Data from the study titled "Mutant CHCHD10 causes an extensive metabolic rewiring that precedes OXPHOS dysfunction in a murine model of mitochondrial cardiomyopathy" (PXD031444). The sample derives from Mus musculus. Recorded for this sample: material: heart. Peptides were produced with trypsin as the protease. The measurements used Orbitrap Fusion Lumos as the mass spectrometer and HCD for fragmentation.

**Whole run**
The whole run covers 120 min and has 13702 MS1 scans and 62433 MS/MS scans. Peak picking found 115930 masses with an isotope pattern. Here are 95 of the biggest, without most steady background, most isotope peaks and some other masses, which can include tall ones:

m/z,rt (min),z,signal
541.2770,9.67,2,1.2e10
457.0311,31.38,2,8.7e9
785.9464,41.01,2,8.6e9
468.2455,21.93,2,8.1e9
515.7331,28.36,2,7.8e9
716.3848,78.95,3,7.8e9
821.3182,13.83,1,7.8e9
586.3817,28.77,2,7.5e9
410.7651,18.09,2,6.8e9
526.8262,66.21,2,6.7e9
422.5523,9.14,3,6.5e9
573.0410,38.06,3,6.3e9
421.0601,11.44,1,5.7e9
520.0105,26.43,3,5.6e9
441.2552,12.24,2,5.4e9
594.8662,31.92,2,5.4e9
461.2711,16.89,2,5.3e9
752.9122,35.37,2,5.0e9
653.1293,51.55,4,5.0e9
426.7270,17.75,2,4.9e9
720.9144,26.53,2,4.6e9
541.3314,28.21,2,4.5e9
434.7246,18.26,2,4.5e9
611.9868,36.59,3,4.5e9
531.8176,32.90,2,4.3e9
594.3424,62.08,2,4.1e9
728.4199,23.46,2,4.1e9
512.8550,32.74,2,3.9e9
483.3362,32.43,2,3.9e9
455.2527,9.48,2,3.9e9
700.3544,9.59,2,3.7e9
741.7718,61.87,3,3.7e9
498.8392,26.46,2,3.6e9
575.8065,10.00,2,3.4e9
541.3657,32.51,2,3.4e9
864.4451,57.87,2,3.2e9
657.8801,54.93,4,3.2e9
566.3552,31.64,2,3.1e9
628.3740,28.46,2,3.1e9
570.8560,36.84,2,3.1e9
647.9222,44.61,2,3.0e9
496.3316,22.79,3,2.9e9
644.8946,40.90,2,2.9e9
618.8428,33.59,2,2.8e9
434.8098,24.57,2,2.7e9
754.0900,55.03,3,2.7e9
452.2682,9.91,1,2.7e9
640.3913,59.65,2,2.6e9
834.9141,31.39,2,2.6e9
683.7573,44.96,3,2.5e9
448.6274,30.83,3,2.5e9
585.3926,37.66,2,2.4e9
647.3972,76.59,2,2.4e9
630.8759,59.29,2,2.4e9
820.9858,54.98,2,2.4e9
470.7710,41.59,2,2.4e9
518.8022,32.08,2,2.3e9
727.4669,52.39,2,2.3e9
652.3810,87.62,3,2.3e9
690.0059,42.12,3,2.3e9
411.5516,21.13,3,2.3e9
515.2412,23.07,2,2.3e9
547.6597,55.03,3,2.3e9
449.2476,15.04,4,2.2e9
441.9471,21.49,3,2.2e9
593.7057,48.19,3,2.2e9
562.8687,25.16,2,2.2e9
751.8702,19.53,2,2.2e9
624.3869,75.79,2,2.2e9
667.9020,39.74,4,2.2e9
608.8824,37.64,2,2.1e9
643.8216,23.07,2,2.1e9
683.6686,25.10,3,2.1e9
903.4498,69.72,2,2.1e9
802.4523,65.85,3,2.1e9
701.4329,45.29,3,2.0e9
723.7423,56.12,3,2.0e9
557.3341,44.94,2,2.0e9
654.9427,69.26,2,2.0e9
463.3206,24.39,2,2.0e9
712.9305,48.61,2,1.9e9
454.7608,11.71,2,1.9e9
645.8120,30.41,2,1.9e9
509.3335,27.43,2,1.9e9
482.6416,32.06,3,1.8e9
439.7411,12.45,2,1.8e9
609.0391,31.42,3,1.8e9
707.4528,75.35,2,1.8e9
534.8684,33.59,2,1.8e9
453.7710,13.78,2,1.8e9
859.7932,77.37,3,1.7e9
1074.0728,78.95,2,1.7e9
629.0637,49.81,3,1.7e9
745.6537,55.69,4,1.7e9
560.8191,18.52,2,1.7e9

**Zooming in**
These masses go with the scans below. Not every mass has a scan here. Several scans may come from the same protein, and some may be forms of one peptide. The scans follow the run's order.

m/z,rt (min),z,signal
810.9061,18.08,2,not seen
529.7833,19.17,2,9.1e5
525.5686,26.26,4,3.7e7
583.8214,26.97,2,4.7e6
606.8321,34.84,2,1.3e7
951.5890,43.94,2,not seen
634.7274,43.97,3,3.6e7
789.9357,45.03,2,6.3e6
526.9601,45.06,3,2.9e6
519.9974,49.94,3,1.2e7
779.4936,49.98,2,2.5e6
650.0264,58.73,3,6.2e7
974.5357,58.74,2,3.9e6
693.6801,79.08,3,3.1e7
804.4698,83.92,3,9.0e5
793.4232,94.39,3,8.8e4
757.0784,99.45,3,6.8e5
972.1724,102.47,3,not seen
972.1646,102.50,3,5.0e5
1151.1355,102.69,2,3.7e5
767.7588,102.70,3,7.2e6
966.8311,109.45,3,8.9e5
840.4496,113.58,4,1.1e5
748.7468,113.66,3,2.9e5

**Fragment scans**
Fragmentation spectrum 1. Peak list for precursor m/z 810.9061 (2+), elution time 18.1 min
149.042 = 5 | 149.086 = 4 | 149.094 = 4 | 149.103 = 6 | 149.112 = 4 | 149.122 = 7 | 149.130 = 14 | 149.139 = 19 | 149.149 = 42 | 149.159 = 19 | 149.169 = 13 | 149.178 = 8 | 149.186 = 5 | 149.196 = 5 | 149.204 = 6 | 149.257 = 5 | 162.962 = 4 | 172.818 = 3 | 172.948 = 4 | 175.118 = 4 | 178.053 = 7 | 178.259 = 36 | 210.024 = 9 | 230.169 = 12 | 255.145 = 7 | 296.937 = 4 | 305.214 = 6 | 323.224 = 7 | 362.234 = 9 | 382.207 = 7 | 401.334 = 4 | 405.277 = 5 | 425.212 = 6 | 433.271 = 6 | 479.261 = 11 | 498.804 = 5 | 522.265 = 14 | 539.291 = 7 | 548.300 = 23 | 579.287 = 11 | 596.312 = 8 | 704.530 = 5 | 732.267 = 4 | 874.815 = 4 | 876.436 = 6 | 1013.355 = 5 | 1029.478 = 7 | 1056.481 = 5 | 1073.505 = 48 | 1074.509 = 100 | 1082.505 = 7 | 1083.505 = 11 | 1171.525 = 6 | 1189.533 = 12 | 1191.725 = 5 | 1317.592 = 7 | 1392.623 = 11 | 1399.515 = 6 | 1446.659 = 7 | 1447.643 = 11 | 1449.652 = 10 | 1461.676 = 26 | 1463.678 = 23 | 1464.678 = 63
Potential peptides:
* [+304.2071]-GADGTSTMGPP[+15.9949]GPR: toss-up
Ion assignments:
y11: 1073.51
b3: 548.30
y5-NH3: 522.27
y6-NH3: 579.29
b1: 362.23
y6: 596.31
y5: 539.29
b9: 1082.51
y2-NH3: 255.15
b2: 433.27
b7-H2O: 876.44
cleaved tag: 305.21
y4-NH3: 425.21
y11-NH3: 1056.48
a2: 405.28
y1: 175.12

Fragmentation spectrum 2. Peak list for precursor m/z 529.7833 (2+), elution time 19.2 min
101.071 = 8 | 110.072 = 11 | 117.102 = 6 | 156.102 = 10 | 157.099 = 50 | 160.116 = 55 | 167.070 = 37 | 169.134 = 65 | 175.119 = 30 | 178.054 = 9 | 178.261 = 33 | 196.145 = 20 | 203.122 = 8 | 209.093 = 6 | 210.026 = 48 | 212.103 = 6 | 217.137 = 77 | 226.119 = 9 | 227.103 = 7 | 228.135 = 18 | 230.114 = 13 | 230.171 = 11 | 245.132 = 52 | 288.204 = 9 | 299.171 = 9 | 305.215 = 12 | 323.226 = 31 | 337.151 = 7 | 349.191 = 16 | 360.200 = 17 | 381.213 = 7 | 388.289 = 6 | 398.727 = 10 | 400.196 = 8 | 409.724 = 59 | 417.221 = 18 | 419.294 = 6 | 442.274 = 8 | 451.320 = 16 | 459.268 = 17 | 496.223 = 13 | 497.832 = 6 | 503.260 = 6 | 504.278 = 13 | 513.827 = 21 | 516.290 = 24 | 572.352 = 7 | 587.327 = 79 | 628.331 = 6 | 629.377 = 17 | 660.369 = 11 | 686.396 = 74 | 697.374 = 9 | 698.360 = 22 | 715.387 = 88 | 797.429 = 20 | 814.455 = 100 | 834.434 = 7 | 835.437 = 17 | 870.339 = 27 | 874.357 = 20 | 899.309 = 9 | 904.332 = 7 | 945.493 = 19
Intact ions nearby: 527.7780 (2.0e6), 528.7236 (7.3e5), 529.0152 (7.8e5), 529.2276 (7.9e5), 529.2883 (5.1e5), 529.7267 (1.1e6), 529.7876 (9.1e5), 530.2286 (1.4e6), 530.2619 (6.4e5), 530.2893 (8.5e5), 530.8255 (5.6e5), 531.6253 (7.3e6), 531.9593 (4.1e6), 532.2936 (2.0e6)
Potential peptides:
* [+42.0106]-TTQGGLVANR: near certain
Ion assignments:
y8: 814.46
y7: 686.40
y1: 175.12
y8-NH3: 797.43
y6: 629.38
y3: 360.20
y4: 459.27
Imm-Q: 101.07
b2-H2O: 227.10
y5: 572.35

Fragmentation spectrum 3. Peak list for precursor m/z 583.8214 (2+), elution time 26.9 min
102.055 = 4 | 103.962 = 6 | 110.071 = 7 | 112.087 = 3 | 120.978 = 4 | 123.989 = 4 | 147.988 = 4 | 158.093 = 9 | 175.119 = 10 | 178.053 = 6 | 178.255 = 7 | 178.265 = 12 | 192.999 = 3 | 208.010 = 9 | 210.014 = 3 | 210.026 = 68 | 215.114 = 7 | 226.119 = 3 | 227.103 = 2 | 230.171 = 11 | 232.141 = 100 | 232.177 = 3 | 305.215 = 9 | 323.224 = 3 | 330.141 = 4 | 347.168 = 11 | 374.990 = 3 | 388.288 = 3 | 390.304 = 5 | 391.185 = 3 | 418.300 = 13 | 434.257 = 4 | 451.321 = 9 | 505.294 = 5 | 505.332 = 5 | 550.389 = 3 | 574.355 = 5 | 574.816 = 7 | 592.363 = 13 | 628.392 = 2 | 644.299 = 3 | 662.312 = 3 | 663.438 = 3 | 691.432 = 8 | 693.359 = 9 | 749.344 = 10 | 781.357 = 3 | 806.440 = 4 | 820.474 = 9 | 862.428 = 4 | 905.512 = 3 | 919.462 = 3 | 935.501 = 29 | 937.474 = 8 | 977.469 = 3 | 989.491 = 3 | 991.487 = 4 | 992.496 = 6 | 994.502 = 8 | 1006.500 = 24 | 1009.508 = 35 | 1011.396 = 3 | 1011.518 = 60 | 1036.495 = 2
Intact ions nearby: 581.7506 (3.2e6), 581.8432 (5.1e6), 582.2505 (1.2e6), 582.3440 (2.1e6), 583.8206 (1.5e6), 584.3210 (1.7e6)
Potential peptides:
* [+304.2071]-LSSVEDGR: near certain
Ion assignments:
y2: 232.14
b6: 935.50
b3: 592.36
b1: 418.30
y3: 347.17
y1: 175.12
y7: 749.34
b5: 820.47
cleaved tag: 305.22
y1-NH3: 158.09
b4: 691.43
prec-H2O^2+: 574.82
y2-NH3: 215.11
a1: 390.30
b3-H2O: 574.36
b2: 505.33
y3-NH3: 330.14
Imm-E: 102.06
a4: 663.44
y6-H2O: 644.30
Imm-R-NH3: 112.09
y6: 662.31

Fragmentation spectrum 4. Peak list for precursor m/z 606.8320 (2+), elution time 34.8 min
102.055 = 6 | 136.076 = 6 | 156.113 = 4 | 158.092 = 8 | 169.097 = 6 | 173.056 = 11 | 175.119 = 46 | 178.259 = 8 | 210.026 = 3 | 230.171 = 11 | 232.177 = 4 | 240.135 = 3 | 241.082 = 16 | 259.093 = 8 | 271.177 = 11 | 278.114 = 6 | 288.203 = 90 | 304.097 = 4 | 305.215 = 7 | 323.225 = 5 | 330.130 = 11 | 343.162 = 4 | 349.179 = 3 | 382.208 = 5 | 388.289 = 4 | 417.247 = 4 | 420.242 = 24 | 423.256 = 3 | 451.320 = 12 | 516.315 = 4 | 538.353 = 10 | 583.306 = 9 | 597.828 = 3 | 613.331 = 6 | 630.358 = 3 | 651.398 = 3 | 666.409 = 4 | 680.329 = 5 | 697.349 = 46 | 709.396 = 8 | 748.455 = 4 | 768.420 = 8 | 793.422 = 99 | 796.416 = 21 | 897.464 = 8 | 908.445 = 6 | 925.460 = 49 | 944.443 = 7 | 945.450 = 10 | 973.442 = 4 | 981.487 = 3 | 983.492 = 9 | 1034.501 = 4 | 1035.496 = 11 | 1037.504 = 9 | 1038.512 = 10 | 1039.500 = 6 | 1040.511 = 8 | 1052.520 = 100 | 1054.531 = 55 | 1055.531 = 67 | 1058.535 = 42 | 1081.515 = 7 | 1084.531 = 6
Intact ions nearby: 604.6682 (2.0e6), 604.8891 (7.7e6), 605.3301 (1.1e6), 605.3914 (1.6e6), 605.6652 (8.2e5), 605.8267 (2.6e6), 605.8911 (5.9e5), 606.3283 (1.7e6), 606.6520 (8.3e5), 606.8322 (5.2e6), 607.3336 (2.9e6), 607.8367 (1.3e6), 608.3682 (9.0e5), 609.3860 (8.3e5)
Potential peptides:
* [+304.2071]-DYNVEIR: near certain
Ion assignments:
y6: 793.42
y2: 288.20
b5: 925.46
b3: 697.35
y1: 175.12
b1: 420.24
b4: 796.42
y2-NH3: 271.18
b2: 583.31
a4: 768.42
y1-NH3: 158.09
a5: 897.46
cleaved tag: 305.22
y5-NH3: 613.33
Imm-Y: 136.08
Imm-E: 102.06
internal YN: 278.11
b3-NH3: 680.33
y3: 417.25
y4: 516.32
internal NVE: 343.16
prec-H2O^2+: 597.83
y5: 630.36

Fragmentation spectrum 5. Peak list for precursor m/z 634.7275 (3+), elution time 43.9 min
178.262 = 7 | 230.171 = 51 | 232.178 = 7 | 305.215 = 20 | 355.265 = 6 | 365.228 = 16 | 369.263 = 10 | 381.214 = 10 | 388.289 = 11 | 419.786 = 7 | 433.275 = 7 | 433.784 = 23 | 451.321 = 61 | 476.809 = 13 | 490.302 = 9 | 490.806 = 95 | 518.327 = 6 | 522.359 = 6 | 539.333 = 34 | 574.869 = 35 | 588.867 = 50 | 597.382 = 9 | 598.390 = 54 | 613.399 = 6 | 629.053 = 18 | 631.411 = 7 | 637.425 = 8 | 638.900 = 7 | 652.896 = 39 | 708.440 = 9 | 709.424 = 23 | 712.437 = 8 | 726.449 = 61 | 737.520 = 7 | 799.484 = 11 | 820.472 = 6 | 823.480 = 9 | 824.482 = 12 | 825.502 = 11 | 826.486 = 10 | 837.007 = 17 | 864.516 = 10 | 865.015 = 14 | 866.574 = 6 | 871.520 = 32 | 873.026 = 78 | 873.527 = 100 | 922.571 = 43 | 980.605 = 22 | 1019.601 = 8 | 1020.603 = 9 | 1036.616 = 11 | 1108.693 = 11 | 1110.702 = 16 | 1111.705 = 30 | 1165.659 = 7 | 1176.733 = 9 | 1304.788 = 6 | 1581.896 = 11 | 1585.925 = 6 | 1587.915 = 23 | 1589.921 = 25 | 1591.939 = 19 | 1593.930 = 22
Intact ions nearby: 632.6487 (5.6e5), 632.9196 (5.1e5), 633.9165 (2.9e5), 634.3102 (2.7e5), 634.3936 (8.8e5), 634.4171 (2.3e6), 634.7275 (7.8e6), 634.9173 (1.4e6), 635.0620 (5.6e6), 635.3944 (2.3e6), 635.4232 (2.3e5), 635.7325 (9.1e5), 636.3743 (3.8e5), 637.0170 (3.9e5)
Potential peptides:
* [+304.2071]-K[+304.2071]ENPVQFK[+304.2071]: near certain
Ion assignments:
b3^2+: 490.81
y1: 451.32
y3: 726.45
y2: 598.39
b5^2+: 588.87
y5: 922.57
b6^2+: 652.90
b4^2+: 539.33
y3-NH3: 709.42
b2^2+: 433.78
b3: 980.61
cleaved tag: 305.22
prec-NH3^3+: 629.05
y6: 1036.62
b1^2+: 369.26
y3-H2O: 708.44
b5: 1176.73
b1: 737.52
y7: 1165.66
b6: 1304.79

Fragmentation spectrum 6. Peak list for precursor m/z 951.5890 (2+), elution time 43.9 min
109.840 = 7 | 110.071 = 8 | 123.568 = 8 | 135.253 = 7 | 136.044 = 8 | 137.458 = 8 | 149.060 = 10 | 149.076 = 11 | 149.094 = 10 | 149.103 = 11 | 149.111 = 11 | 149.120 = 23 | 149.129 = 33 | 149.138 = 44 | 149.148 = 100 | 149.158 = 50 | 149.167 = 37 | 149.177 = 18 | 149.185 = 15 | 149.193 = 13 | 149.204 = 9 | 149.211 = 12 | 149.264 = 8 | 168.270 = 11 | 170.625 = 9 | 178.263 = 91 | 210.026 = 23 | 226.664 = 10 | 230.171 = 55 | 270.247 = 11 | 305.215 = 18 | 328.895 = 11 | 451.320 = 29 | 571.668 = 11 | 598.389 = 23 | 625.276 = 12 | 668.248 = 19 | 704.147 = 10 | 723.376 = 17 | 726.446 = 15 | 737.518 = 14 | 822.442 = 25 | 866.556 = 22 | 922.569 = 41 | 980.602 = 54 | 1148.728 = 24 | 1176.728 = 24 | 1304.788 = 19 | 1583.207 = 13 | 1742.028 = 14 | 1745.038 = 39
The same neutral mass as scan 5, in a different charge state and at about the same time. The peaks in common include that scan's b1, b3, b5, b6, y1, y2, y3 and y5.
Potential peptides:
* [+304.2071]-K[+304.2071]ENPVQFK[+304.2071]: near certain
Ion assignments:
b3: 980.60
y5: 922.57
y1: 451.32
b5: 1176.73
a5: 1148.73
y2: 598.39
b2: 866.56
b6: 1304.79
cleaved tag: 305.22
y3: 726.45
b1: 737.52

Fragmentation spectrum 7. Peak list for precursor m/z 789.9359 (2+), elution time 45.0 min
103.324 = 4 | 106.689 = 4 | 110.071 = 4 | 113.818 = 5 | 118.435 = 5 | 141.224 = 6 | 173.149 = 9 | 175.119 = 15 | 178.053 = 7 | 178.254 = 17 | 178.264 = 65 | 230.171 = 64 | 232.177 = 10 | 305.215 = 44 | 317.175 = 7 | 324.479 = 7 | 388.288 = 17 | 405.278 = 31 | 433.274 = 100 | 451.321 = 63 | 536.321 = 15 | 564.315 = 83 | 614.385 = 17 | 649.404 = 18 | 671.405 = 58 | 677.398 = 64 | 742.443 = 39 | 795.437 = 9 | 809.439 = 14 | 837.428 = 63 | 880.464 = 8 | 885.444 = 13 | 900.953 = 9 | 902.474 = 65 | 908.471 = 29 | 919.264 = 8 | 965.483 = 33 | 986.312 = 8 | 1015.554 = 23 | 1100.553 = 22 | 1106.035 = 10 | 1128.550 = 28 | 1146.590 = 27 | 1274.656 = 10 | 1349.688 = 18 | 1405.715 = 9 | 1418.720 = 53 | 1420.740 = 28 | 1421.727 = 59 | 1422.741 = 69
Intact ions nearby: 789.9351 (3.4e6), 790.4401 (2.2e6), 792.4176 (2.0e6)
Potential peptides:
* [+304.2071]-QMIC[+57.0215]AGYK[+304.2071]: near certain
Ion assignments:
b1: 433.27
b2: 564.32
y5: 902.47
b3: 677.40
y1: 451.32
b4: 837.43
y3: 671.41
cleaved tag: 305.22
y4: 742.44
b6: 965.48
a1: 405.28
b5: 908.47
b7: 1128.55
y7: 1146.59
y6: 1015.55
a7: 1100.55
a3: 649.40
y2: 614.39
a2: 536.32
a4: 809.44
y5-NH3: 885.44

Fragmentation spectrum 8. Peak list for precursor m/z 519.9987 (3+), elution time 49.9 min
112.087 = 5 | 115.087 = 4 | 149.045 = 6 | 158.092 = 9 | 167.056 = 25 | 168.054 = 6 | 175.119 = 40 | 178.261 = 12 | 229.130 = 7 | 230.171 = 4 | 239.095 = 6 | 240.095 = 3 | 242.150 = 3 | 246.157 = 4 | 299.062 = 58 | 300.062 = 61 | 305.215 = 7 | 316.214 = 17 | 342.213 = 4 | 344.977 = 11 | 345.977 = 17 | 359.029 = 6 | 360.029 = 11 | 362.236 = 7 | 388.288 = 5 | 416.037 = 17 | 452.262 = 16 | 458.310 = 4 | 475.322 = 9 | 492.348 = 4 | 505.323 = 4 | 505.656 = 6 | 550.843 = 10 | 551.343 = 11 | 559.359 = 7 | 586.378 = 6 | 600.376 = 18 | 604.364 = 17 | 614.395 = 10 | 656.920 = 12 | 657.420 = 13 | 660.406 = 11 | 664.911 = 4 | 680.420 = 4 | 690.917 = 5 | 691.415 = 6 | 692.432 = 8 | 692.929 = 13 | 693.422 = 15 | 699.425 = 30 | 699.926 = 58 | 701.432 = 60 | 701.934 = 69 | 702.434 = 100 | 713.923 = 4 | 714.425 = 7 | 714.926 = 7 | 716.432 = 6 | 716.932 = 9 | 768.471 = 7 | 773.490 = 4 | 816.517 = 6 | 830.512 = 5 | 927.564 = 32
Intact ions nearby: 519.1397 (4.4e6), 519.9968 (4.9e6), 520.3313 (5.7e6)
Potential peptides:
* [+304.2071]-GIRPGLTTVLAR: near certain
Ion assignments:
y1: 175.12
y9: 927.56
b9^2+: 600.38
b3^2+: 316.21
b11^2+ isotope: 692.93
b10^2+ isotope: 657.42
b10^2+: 656.92
b8^2+ isotope: 551.34
y6: 660.41
b3-NH3: 614.40
b8^2+: 550.84
y1-NH3: 158.09
b2: 475.32
b11^2+: 692.43
b5-NH3: 768.47
cleaved tag: 305.22
b1: 362.24
y5: 559.36
y2-NH3: 229.13
y8: 830.51
Imm-R-NH3: 112.09
y4: 458.31
y3-NH3: 342.21
y7: 773.49
y2: 246.16

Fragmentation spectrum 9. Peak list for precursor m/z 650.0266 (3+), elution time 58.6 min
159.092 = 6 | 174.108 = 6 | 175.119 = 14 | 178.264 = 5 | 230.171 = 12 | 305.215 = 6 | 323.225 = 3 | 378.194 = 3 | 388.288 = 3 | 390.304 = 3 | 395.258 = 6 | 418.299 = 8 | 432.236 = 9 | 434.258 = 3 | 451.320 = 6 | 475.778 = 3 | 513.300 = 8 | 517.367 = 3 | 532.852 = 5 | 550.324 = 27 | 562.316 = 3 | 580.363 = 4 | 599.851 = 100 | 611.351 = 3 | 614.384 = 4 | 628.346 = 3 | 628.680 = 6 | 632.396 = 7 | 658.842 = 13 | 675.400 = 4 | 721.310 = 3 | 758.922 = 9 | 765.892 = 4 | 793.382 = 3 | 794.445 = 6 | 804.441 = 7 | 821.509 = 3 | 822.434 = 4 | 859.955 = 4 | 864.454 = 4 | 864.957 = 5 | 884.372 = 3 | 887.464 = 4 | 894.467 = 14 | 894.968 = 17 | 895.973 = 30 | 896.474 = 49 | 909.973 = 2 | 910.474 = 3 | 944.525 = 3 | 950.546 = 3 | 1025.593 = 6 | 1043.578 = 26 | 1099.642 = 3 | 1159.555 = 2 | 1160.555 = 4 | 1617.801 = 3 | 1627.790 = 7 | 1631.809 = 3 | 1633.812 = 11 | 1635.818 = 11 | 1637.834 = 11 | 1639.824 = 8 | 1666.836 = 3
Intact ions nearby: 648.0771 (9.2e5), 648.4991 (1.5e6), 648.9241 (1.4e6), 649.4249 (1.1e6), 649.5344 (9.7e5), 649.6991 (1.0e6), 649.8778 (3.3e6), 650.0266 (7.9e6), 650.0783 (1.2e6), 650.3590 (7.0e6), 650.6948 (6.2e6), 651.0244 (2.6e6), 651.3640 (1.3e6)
Potential peptides:
* [+304.2071]-LVDK[+304.2071]YC[+57.0215]EAWR: near certain
Ion assignments:
y1: 175.12
y7^2+: 658.84
y3: 432.24
b7^2+: 758.92
b1: 418.30
b3: 632.40
cleaved tag: 305.22
b8^2+: 794.45
Imm-W: 159.09
b4^2+: 532.85
b5^2+: 614.38
y9^2+: 765.89
y6: 884.37
b2: 517.37
y5: 721.31
a1: 390.30

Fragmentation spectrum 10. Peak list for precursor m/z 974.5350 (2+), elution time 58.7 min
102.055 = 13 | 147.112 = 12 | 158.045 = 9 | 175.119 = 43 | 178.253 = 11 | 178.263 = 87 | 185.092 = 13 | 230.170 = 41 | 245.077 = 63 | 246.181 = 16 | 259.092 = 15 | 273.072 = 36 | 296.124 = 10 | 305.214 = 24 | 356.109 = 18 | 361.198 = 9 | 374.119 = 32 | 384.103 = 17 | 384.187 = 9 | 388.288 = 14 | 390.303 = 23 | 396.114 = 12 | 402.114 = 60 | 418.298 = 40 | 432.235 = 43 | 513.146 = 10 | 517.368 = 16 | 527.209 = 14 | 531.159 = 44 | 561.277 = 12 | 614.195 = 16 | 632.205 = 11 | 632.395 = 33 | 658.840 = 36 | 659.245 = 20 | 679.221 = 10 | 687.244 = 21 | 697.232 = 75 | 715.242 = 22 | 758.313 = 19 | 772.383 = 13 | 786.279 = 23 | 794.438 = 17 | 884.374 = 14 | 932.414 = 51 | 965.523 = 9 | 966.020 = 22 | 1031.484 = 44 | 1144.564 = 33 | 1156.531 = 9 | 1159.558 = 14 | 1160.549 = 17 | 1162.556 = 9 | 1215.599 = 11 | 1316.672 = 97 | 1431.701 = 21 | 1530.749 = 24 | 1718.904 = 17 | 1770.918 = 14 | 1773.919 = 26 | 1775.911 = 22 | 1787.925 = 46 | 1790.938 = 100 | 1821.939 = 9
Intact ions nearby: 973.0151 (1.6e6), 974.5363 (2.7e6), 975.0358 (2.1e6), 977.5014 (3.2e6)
Same neutral mass as scan 9, at another charge and at about the same time. The peaks in common include that scan's b1, b2, b3, b8^2+, y1, y3, y6 and y7^2+.
Potential peptides:
* [+304.2071]-LVDK[+304.2071]YC[+57.0215]EAWR: near certain
Ion assignments:
y7: 1316.67
y1: 175.12
y3: 432.24
b1: 418.30
y7^2+: 658.84
b3: 632.40
cleaved tag: 305.21
a1: 390.30
prec-NH3^2+: 966.02
y8: 1431.70
b8^2+: 794.44
b2: 517.37
y6: 884.37
Imm-E: 102.06
y4: 561.28
y2: 361.20
prec-H2O^2+: 965.52

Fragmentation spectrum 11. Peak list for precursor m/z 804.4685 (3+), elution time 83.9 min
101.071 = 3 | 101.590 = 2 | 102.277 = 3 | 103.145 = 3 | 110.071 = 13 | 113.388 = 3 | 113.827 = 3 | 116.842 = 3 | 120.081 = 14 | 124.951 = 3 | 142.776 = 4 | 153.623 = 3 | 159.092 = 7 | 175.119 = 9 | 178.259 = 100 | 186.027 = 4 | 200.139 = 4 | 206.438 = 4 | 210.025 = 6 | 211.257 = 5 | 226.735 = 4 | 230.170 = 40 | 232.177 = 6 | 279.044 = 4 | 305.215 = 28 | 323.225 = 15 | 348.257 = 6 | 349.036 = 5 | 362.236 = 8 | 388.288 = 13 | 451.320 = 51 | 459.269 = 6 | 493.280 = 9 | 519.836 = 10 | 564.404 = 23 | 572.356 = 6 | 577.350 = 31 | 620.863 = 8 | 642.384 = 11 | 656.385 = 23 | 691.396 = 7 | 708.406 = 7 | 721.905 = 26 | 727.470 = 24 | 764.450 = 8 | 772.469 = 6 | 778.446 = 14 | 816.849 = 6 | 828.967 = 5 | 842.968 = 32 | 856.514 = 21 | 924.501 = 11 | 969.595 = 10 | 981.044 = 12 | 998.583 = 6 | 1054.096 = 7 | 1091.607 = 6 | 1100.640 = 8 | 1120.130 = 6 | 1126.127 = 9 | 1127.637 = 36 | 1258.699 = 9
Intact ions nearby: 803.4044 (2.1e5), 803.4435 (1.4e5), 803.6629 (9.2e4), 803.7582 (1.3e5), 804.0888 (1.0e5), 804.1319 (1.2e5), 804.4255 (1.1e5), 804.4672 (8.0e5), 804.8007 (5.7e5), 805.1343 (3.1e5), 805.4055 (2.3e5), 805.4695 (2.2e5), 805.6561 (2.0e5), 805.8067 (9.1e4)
Potential peptides:
* [+304.2071]-GMLK[+304.2071]DSAMLEYLK[+304.2071]: near certain
Ion assignments:
y1: 451.32
b10^2+: 842.97
b5^2+: 577.35
cleaved tag: 305.22
b8^2+: 721.91
y3: 727.47
b7^2+: 656.39
y2: 564.40
y4: 856.51
b9^2+: 778.45
b12^2+: 981.04
b11^2+: 924.50
b4^2+: 519.84
y5: 969.60
b2: 493.28
y8: 1258.70
b1: 362.24
b6^2+: 620.86
y6: 1100.64

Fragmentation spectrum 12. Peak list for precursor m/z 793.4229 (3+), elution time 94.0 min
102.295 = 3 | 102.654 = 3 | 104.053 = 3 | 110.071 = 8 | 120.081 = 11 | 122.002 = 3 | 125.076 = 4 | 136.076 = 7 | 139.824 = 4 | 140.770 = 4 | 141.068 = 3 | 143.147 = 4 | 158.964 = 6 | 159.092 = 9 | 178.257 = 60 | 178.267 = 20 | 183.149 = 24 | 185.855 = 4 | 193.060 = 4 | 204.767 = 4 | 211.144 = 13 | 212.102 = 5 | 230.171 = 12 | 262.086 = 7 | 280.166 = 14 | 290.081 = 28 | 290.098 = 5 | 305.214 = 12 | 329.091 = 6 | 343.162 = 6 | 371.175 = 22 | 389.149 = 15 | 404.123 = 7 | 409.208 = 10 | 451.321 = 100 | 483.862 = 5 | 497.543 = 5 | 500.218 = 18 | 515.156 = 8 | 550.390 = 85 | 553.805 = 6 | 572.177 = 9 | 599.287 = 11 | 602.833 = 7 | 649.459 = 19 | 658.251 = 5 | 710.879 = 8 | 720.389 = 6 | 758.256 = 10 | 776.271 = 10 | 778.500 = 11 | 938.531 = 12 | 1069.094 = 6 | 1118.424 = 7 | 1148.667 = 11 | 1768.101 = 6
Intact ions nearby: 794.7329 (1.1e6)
Potential peptides: unassigned

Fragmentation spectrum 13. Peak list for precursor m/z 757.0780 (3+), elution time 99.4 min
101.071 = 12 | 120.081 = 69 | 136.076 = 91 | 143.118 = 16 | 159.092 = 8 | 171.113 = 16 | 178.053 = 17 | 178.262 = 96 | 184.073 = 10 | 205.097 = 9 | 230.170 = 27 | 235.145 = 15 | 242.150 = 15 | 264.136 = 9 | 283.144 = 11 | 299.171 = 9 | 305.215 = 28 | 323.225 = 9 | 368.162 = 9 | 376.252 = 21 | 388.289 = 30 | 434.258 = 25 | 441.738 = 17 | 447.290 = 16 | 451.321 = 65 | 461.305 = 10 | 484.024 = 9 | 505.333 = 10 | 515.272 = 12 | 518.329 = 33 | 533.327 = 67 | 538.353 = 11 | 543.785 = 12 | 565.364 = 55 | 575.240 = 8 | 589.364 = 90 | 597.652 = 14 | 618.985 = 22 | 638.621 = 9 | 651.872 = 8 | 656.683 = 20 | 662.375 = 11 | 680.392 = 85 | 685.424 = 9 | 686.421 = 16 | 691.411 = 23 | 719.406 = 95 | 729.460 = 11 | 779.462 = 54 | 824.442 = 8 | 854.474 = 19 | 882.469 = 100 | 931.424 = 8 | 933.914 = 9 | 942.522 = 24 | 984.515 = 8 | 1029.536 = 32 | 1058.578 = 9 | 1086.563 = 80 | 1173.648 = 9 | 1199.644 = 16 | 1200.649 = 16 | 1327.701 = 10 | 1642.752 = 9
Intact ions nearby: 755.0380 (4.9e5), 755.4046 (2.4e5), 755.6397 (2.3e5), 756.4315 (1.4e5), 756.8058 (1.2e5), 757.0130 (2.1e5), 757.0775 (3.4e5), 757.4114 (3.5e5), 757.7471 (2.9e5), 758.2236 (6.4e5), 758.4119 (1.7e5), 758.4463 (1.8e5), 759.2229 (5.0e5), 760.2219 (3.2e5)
Potential peptides:
* [+304.2071]-EVWYFGLQYVDNK[+304.2071]: near certain
Ion assignments:
b4: 882.47
b3: 719.41
Imm-Y: 136.08
y3: 680.39
b6: 1086.56
Imm-F: 120.08
b2: 533.33
y1: 451.32
y2: 565.36
y4: 779.46
b5: 1029.54
cleaved tag: 305.22
b1: 434.26
y5: 942.52
a3: 691.41
a4: 854.47
b7 isotope: 1200.65
internal GL: 171.11
b7: 1199.64
internal GL-CO: 143.12
internal LQ: 242.15
Imm-Q: 101.07
y3-H2O: 662.38
b8: 1327.70
a2: 505.33
internal GLQ: 299.17
internal YFG: 368.16
internal FG: 205.10
Imm-W: 159.09

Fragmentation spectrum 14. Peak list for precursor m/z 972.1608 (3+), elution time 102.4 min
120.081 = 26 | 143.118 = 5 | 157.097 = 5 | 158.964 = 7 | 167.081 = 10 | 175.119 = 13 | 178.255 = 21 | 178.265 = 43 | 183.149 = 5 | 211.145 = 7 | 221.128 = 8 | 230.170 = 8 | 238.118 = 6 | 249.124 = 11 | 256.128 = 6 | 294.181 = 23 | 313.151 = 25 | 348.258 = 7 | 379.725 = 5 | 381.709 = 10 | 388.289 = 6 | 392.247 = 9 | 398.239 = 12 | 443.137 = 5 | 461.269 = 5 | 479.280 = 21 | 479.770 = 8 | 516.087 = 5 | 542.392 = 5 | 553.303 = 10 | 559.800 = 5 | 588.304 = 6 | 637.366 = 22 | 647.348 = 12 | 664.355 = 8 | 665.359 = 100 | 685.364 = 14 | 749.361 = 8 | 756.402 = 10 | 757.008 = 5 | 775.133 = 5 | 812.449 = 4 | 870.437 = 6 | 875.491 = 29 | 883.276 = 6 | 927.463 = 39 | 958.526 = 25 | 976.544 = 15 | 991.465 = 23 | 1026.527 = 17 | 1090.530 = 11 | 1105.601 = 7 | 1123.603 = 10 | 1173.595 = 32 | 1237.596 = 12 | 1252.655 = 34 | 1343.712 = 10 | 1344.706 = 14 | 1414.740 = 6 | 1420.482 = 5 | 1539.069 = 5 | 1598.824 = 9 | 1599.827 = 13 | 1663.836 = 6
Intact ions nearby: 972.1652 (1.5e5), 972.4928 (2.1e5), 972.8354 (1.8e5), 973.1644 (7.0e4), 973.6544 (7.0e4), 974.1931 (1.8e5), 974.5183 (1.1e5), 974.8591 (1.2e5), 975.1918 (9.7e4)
Potential peptides:
* [+304.2071]-SSWPLTFEPSAGIFVGNAGAM[+15.9949]GLER: near certain
Ion assignments:
b3: 665.36
y10-CH4SO: 927.46
b8: 1252.66
y12-CH4SO: 1173.60
b5: 875.49
Imm-F: 120.08
internal PSAG: 313.15
b6-H2O: 958.53
y10: 991.47
a3: 637.37
b2: 479.28
y11-CH4SO: 1026.53
b6: 976.54
y7-CH4SO: 685.36
y14-CH4SO isotope: 1344.71
y1: 175.12
y17-CH4SO isotope: 1599.83
y12: 1237.60
b3-H2O: 647.35
y11: 1090.53
internal TF: 249.12
y14-CH4SO: 1343.71
b7: 1123.60
y8-CH4SO: 756.40
b1: 392.25
y17-CH4SO: 1598.82
y7: 749.36
internal TF-CO: 221.13
b7-H2O: 1105.60
internal PL: 211.15
y9-CH4SO: 870.44
internal PSA-H2O: 238.12
y15-CH4SO: 1414.74
internal PLTFE: 588.30
internal PSA: 256.13
internal VG: 157.10
b2-H2O: 461.27
internal PL-CO: 183.15

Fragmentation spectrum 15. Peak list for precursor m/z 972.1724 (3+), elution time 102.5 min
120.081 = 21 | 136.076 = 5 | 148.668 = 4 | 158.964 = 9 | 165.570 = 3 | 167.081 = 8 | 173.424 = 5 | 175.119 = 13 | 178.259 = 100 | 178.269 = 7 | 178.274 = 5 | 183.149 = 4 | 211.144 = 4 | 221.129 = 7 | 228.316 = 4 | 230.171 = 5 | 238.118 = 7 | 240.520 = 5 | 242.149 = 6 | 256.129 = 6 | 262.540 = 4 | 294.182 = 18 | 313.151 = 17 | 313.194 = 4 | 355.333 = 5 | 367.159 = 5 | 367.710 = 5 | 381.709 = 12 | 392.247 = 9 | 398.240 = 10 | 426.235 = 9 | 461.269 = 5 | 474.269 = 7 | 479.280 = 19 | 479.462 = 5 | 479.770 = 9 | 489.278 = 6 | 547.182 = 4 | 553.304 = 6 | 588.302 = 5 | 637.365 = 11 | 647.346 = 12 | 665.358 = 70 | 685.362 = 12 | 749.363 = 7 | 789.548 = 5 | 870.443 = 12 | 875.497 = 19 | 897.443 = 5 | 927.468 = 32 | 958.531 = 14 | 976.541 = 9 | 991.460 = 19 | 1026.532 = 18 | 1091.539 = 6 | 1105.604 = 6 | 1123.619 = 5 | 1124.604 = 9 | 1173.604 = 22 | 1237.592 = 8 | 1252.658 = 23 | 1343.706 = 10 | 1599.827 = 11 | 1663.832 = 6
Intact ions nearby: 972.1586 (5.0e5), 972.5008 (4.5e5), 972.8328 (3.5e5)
Same precursor as scan 14 and at about the same time. The peaks in common include that scan's b5, b6, b7, b8, y1, y7, y10 and y12.
Potential peptides:
* [+304.2071]-SSWPLTFEPSAGIFVGNAGAM[+15.9949]GLER: very likely
Ion assignments:
b3: 665.36
y10-CH4SO: 927.47
b8: 1252.66
y12-CH4SO: 1173.60
Imm-F: 120.08
b2: 479.28
b5: 875.50
y10: 991.46
y11-CH4SO: 1026.53
internal PSAG: 313.15
b6-H2O: 958.53
y1: 175.12
y9-CH4SO: 870.44
b3-H2O: 647.35
y7-CH4SO: 685.36
a3: 637.37
y14-CH4SO: 1343.71
b6: 976.54
internal PSAGI: 426.24
b1: 392.25
y12: 1237.59
y7: 749.36
y4: 474.27
internal PSA-H2O: 238.12
internal PSA: 256.13
internal AGI: 242.15
b7-H2O: 1105.60
b2-H2O: 461.27
internal PLTFE: 588.30
b7: 1123.62

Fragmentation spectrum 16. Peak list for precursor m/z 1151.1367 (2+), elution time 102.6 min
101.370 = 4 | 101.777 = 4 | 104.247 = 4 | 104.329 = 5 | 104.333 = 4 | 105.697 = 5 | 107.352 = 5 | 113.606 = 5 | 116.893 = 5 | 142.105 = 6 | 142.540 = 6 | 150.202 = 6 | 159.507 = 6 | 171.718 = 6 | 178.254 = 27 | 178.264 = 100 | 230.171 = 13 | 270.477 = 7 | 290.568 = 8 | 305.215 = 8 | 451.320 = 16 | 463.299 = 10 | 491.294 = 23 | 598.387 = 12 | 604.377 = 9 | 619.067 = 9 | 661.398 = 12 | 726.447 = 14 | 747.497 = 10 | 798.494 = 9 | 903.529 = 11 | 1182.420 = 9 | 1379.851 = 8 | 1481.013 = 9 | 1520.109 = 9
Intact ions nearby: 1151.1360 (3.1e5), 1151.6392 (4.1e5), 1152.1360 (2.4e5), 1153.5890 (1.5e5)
Potential peptides:
* [+304.2071]-WLGLEEAC[+57.0215]QLAQFK[+304.2071]: near certain
Ion assignments:
b1: 491.29
y1: 451.32
y3: 726.45
y2: 598.39
b3: 661.40
b5: 903.53
a1: 463.30
b2: 604.38
cleaved tag: 305.22

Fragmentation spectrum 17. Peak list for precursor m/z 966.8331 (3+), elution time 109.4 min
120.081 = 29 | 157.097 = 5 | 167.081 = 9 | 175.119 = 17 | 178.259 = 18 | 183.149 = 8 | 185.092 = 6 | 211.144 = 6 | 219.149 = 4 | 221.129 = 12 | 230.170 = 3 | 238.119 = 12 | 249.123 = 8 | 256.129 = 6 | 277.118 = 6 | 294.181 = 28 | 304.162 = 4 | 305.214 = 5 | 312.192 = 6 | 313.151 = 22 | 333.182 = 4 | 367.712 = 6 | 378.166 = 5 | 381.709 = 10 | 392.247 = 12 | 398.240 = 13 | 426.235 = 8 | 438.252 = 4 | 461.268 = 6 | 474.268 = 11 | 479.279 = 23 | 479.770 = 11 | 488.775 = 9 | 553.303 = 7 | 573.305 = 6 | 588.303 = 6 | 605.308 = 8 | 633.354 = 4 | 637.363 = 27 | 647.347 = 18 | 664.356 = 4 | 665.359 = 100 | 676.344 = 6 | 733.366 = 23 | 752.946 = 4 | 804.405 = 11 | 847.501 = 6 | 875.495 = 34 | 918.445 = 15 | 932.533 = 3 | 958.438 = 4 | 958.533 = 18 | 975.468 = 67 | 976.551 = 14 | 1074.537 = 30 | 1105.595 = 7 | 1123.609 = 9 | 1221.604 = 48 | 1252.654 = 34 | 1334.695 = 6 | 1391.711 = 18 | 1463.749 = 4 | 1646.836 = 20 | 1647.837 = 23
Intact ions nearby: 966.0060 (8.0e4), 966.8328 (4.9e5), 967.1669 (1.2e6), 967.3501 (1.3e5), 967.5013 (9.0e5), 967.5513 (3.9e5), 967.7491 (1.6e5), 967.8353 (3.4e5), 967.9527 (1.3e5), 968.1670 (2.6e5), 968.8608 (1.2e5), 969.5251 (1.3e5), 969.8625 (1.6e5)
Compared with scan 14, the neutral mass is about 15.98 Da lighter. Recurring here: scan 14's b1, b2, b3, b5, b6, b7, b8 and y1. Moved by the same mass: that scan's y7 to 733.37, y10 to 975.47, y11 to 1074.54, y12 to 1221.60.
Potential peptides:
* [+304.2071]-SSWPLTFEPSAGIFVGNAGAMGLER: near certain
Ion assignments:
b3: 665.36
y10: 975.47
y12: 1221.60
b8: 1252.65
b5: 875.50
y11: 1074.54
Imm-F: 120.08
internal PLT-H2O: 294.18
a3: 637.36
y17 isotope: 1647.84
b2: 479.28
y7: 733.37
internal PSAG: 313.15
y17: 1646.84
y14: 1391.71
b6-H2O: 958.53
b3-H2O: 647.35
y1: 175.12
y9: 918.45
b6: 976.55
internal PSA-H2O: 238.12
internal TF-CO: 221.13
b1: 392.25
y8: 804.41
y4: 474.27
internal PS-H2O: 167.08
b7: 1123.61
internal TF: 249.12
internal PL-CO: 183.15
y5: 605.31
internal PSAGI: 426.24
b7-H2O: 1105.60
internal PSAGIF: 573.31
internal FE: 277.12
internal PLTFE: 588.30
b2-H2O: 461.27
internal PLT: 312.19
a5: 847.50
y6: 676.34
internal PSA: 256.13
internal PS: 185.09
y13: 1334.70
internal PL: 211.14
internal VG: 157.10
cleaved tag: 305.21
internal TFE: 378.17
y2: 304.16
y10-NH3: 958.44

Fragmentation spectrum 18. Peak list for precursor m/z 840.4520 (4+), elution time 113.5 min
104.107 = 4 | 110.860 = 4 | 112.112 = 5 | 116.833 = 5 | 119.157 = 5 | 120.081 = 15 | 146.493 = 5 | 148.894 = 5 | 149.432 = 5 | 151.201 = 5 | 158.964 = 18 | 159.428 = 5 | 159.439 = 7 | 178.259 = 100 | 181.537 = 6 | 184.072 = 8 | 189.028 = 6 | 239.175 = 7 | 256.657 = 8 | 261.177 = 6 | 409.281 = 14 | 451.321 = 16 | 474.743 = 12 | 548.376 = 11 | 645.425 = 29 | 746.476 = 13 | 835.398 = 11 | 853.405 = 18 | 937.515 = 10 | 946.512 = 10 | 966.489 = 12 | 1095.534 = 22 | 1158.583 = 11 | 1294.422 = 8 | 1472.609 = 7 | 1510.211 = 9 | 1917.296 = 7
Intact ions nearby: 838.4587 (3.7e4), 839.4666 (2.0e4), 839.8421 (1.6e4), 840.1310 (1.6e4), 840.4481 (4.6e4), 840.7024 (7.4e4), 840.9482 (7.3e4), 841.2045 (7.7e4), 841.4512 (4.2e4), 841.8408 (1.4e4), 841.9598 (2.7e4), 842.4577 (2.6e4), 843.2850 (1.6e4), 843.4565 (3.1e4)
Potential peptides:
* [+304.2071]-MDNSTIEFLLLQASDGIHHWTPPK[+304.2071]: very likely
Ion assignments:
y3: 645.43
b7: 1095.53
b5: 853.41
y1: 451.32
Imm-F: 120.08
y4: 746.48
b6: 966.49
b5-H2O: 835.40
y2: 548.38

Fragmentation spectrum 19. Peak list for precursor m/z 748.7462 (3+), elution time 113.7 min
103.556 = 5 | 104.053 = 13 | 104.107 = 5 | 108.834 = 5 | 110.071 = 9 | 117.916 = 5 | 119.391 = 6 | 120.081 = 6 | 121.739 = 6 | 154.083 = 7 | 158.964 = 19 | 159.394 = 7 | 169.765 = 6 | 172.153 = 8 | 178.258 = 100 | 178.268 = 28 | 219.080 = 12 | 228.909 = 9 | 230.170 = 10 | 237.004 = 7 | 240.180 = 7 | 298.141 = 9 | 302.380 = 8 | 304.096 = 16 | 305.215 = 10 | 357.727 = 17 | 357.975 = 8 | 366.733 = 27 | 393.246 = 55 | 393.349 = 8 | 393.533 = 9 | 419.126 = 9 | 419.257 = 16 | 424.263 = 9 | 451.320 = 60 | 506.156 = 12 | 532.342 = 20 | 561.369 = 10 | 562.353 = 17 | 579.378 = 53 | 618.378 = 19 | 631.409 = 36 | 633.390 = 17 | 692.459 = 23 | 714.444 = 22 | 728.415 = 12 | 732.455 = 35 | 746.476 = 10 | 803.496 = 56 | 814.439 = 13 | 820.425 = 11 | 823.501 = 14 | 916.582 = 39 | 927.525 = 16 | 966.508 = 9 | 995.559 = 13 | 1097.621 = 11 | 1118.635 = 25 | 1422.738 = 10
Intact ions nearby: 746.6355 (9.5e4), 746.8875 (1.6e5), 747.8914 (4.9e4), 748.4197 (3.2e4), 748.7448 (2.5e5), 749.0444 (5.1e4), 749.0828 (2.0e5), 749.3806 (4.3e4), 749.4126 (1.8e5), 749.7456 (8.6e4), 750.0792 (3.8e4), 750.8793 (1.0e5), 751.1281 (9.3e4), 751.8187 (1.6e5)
Potential peptides:
* [+304.2071]-NLVTALSDMGDMLQK[+304.2071]: near certain
Ion assignments:
y1: 451.32
b5: 803.50
y2: 579.38
b6: 916.58
b3: 631.41
b4: 732.46
b8: 1118.64
y3: 692.46
b4-H2O: 714.44
b2: 532.34
y2-NH3: 562.35
internal DMG: 304.10
b1: 419.26
y4: 823.50
Imm-M: 104.05
y6: 995.56
y2-H2O: 561.37
cleaved tag: 305.22
internal DMGD: 419.13

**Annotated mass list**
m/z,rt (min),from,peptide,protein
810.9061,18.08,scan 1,[+304.2071]-GADGTSTMGPP[+15.9949]GPR (only a guess),"Col15a1, if the peptide is right"
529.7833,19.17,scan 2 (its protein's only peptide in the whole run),[+42.0106]-TTQGGLVANR,Emc4 (rests on one peptide)
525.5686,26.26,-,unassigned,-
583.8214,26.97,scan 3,[+304.2071]-LSSVEDGR,Col15a1
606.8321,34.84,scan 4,[+304.2071]-DYNVEIR,Nudt2
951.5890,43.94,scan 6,[+304.2071]-K[+304.2071]ENPVQFK[+304.2071],Ezr
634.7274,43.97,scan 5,[+304.2071]-K[+304.2071]ENPVQFK[+304.2071],Ezr
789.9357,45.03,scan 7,[+304.2071]-QMIC[+57.0215]AGYK[+304.2071],Klkb1
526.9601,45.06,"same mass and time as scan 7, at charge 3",[+304.2071]-QMIC[+57.0215]AGYK[+304.2071],Klkb1
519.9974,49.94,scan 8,[+304.2071]-GIRPGLTTVLAR,Dnajc11
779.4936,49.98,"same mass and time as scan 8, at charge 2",[+304.2071]-GIRPGLTTVLAR,Dnajc11
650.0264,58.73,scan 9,[+304.2071]-LVDK[+304.2071]YC[+57.0215]EAWR,Col15a1
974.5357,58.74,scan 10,[+304.2071]-LVDK[+304.2071]YC[+57.0215]EAWR,Col15a1
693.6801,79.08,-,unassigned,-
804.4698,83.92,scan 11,[+304.2071]-GMLK[+304.2071]DSAMLEYLK[+304.2071],Ezr
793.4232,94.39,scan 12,unassigned,-
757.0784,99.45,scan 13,[+304.2071]-EVWYFGLQYVDNK[+304.2071],Ezr
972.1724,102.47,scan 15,[+304.2071]-SSWPLTFEPSAGIFVGNAGAM[+15.9949]GLER,Col15a1
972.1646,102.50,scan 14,[+304.2071]-SSWPLTFEPSAGIFVGNAGAM[+15.9949]GLER,Col15a1
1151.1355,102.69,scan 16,[+304.2071]-WLGLEEAC[+57.0215]QLAQFK[+304.2071],Nudt2
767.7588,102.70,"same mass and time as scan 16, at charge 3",[+304.2071]-WLGLEEAC[+57.0215]QLAQFK[+304.2071],Nudt2
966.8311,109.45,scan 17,[+304.2071]-SSWPLTFEPSAGIFVGNAGAMGLER,Col15a1
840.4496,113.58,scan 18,[+304.2071]-MDNSTIEFLLLQASDGIHHWTPPK[+304.2071],Nudt2
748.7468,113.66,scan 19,[+304.2071]-NLVTALSDMGDMLQK[+304.2071],Col15a1

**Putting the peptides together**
- Scans 3, 9, 10, 14, 15, 17 and 19: 4 peptides of Collagen alpha-1(XV) chain (Col15a1, O35206). These scans cover residues 124-131, 190-214, 1112-1126 and 1313-1322 of its 1367 residues. Scan 1 may belong here too.
- Scans 4, 16 and 18: 3 peptides of Bis(5'-nucleosyl)-tetraphosphatase [asymmetrical] (Nudt2, P56380). These scans cover residues 19-42, 100-106 and 116-129 of its 147 residues.
- Scans 5, 6, 11 and 13: 3 peptides of Ezrin (Ezr, P26040). These scans cover residues 41-53, 72-79 and 181-193 of its 586 residues.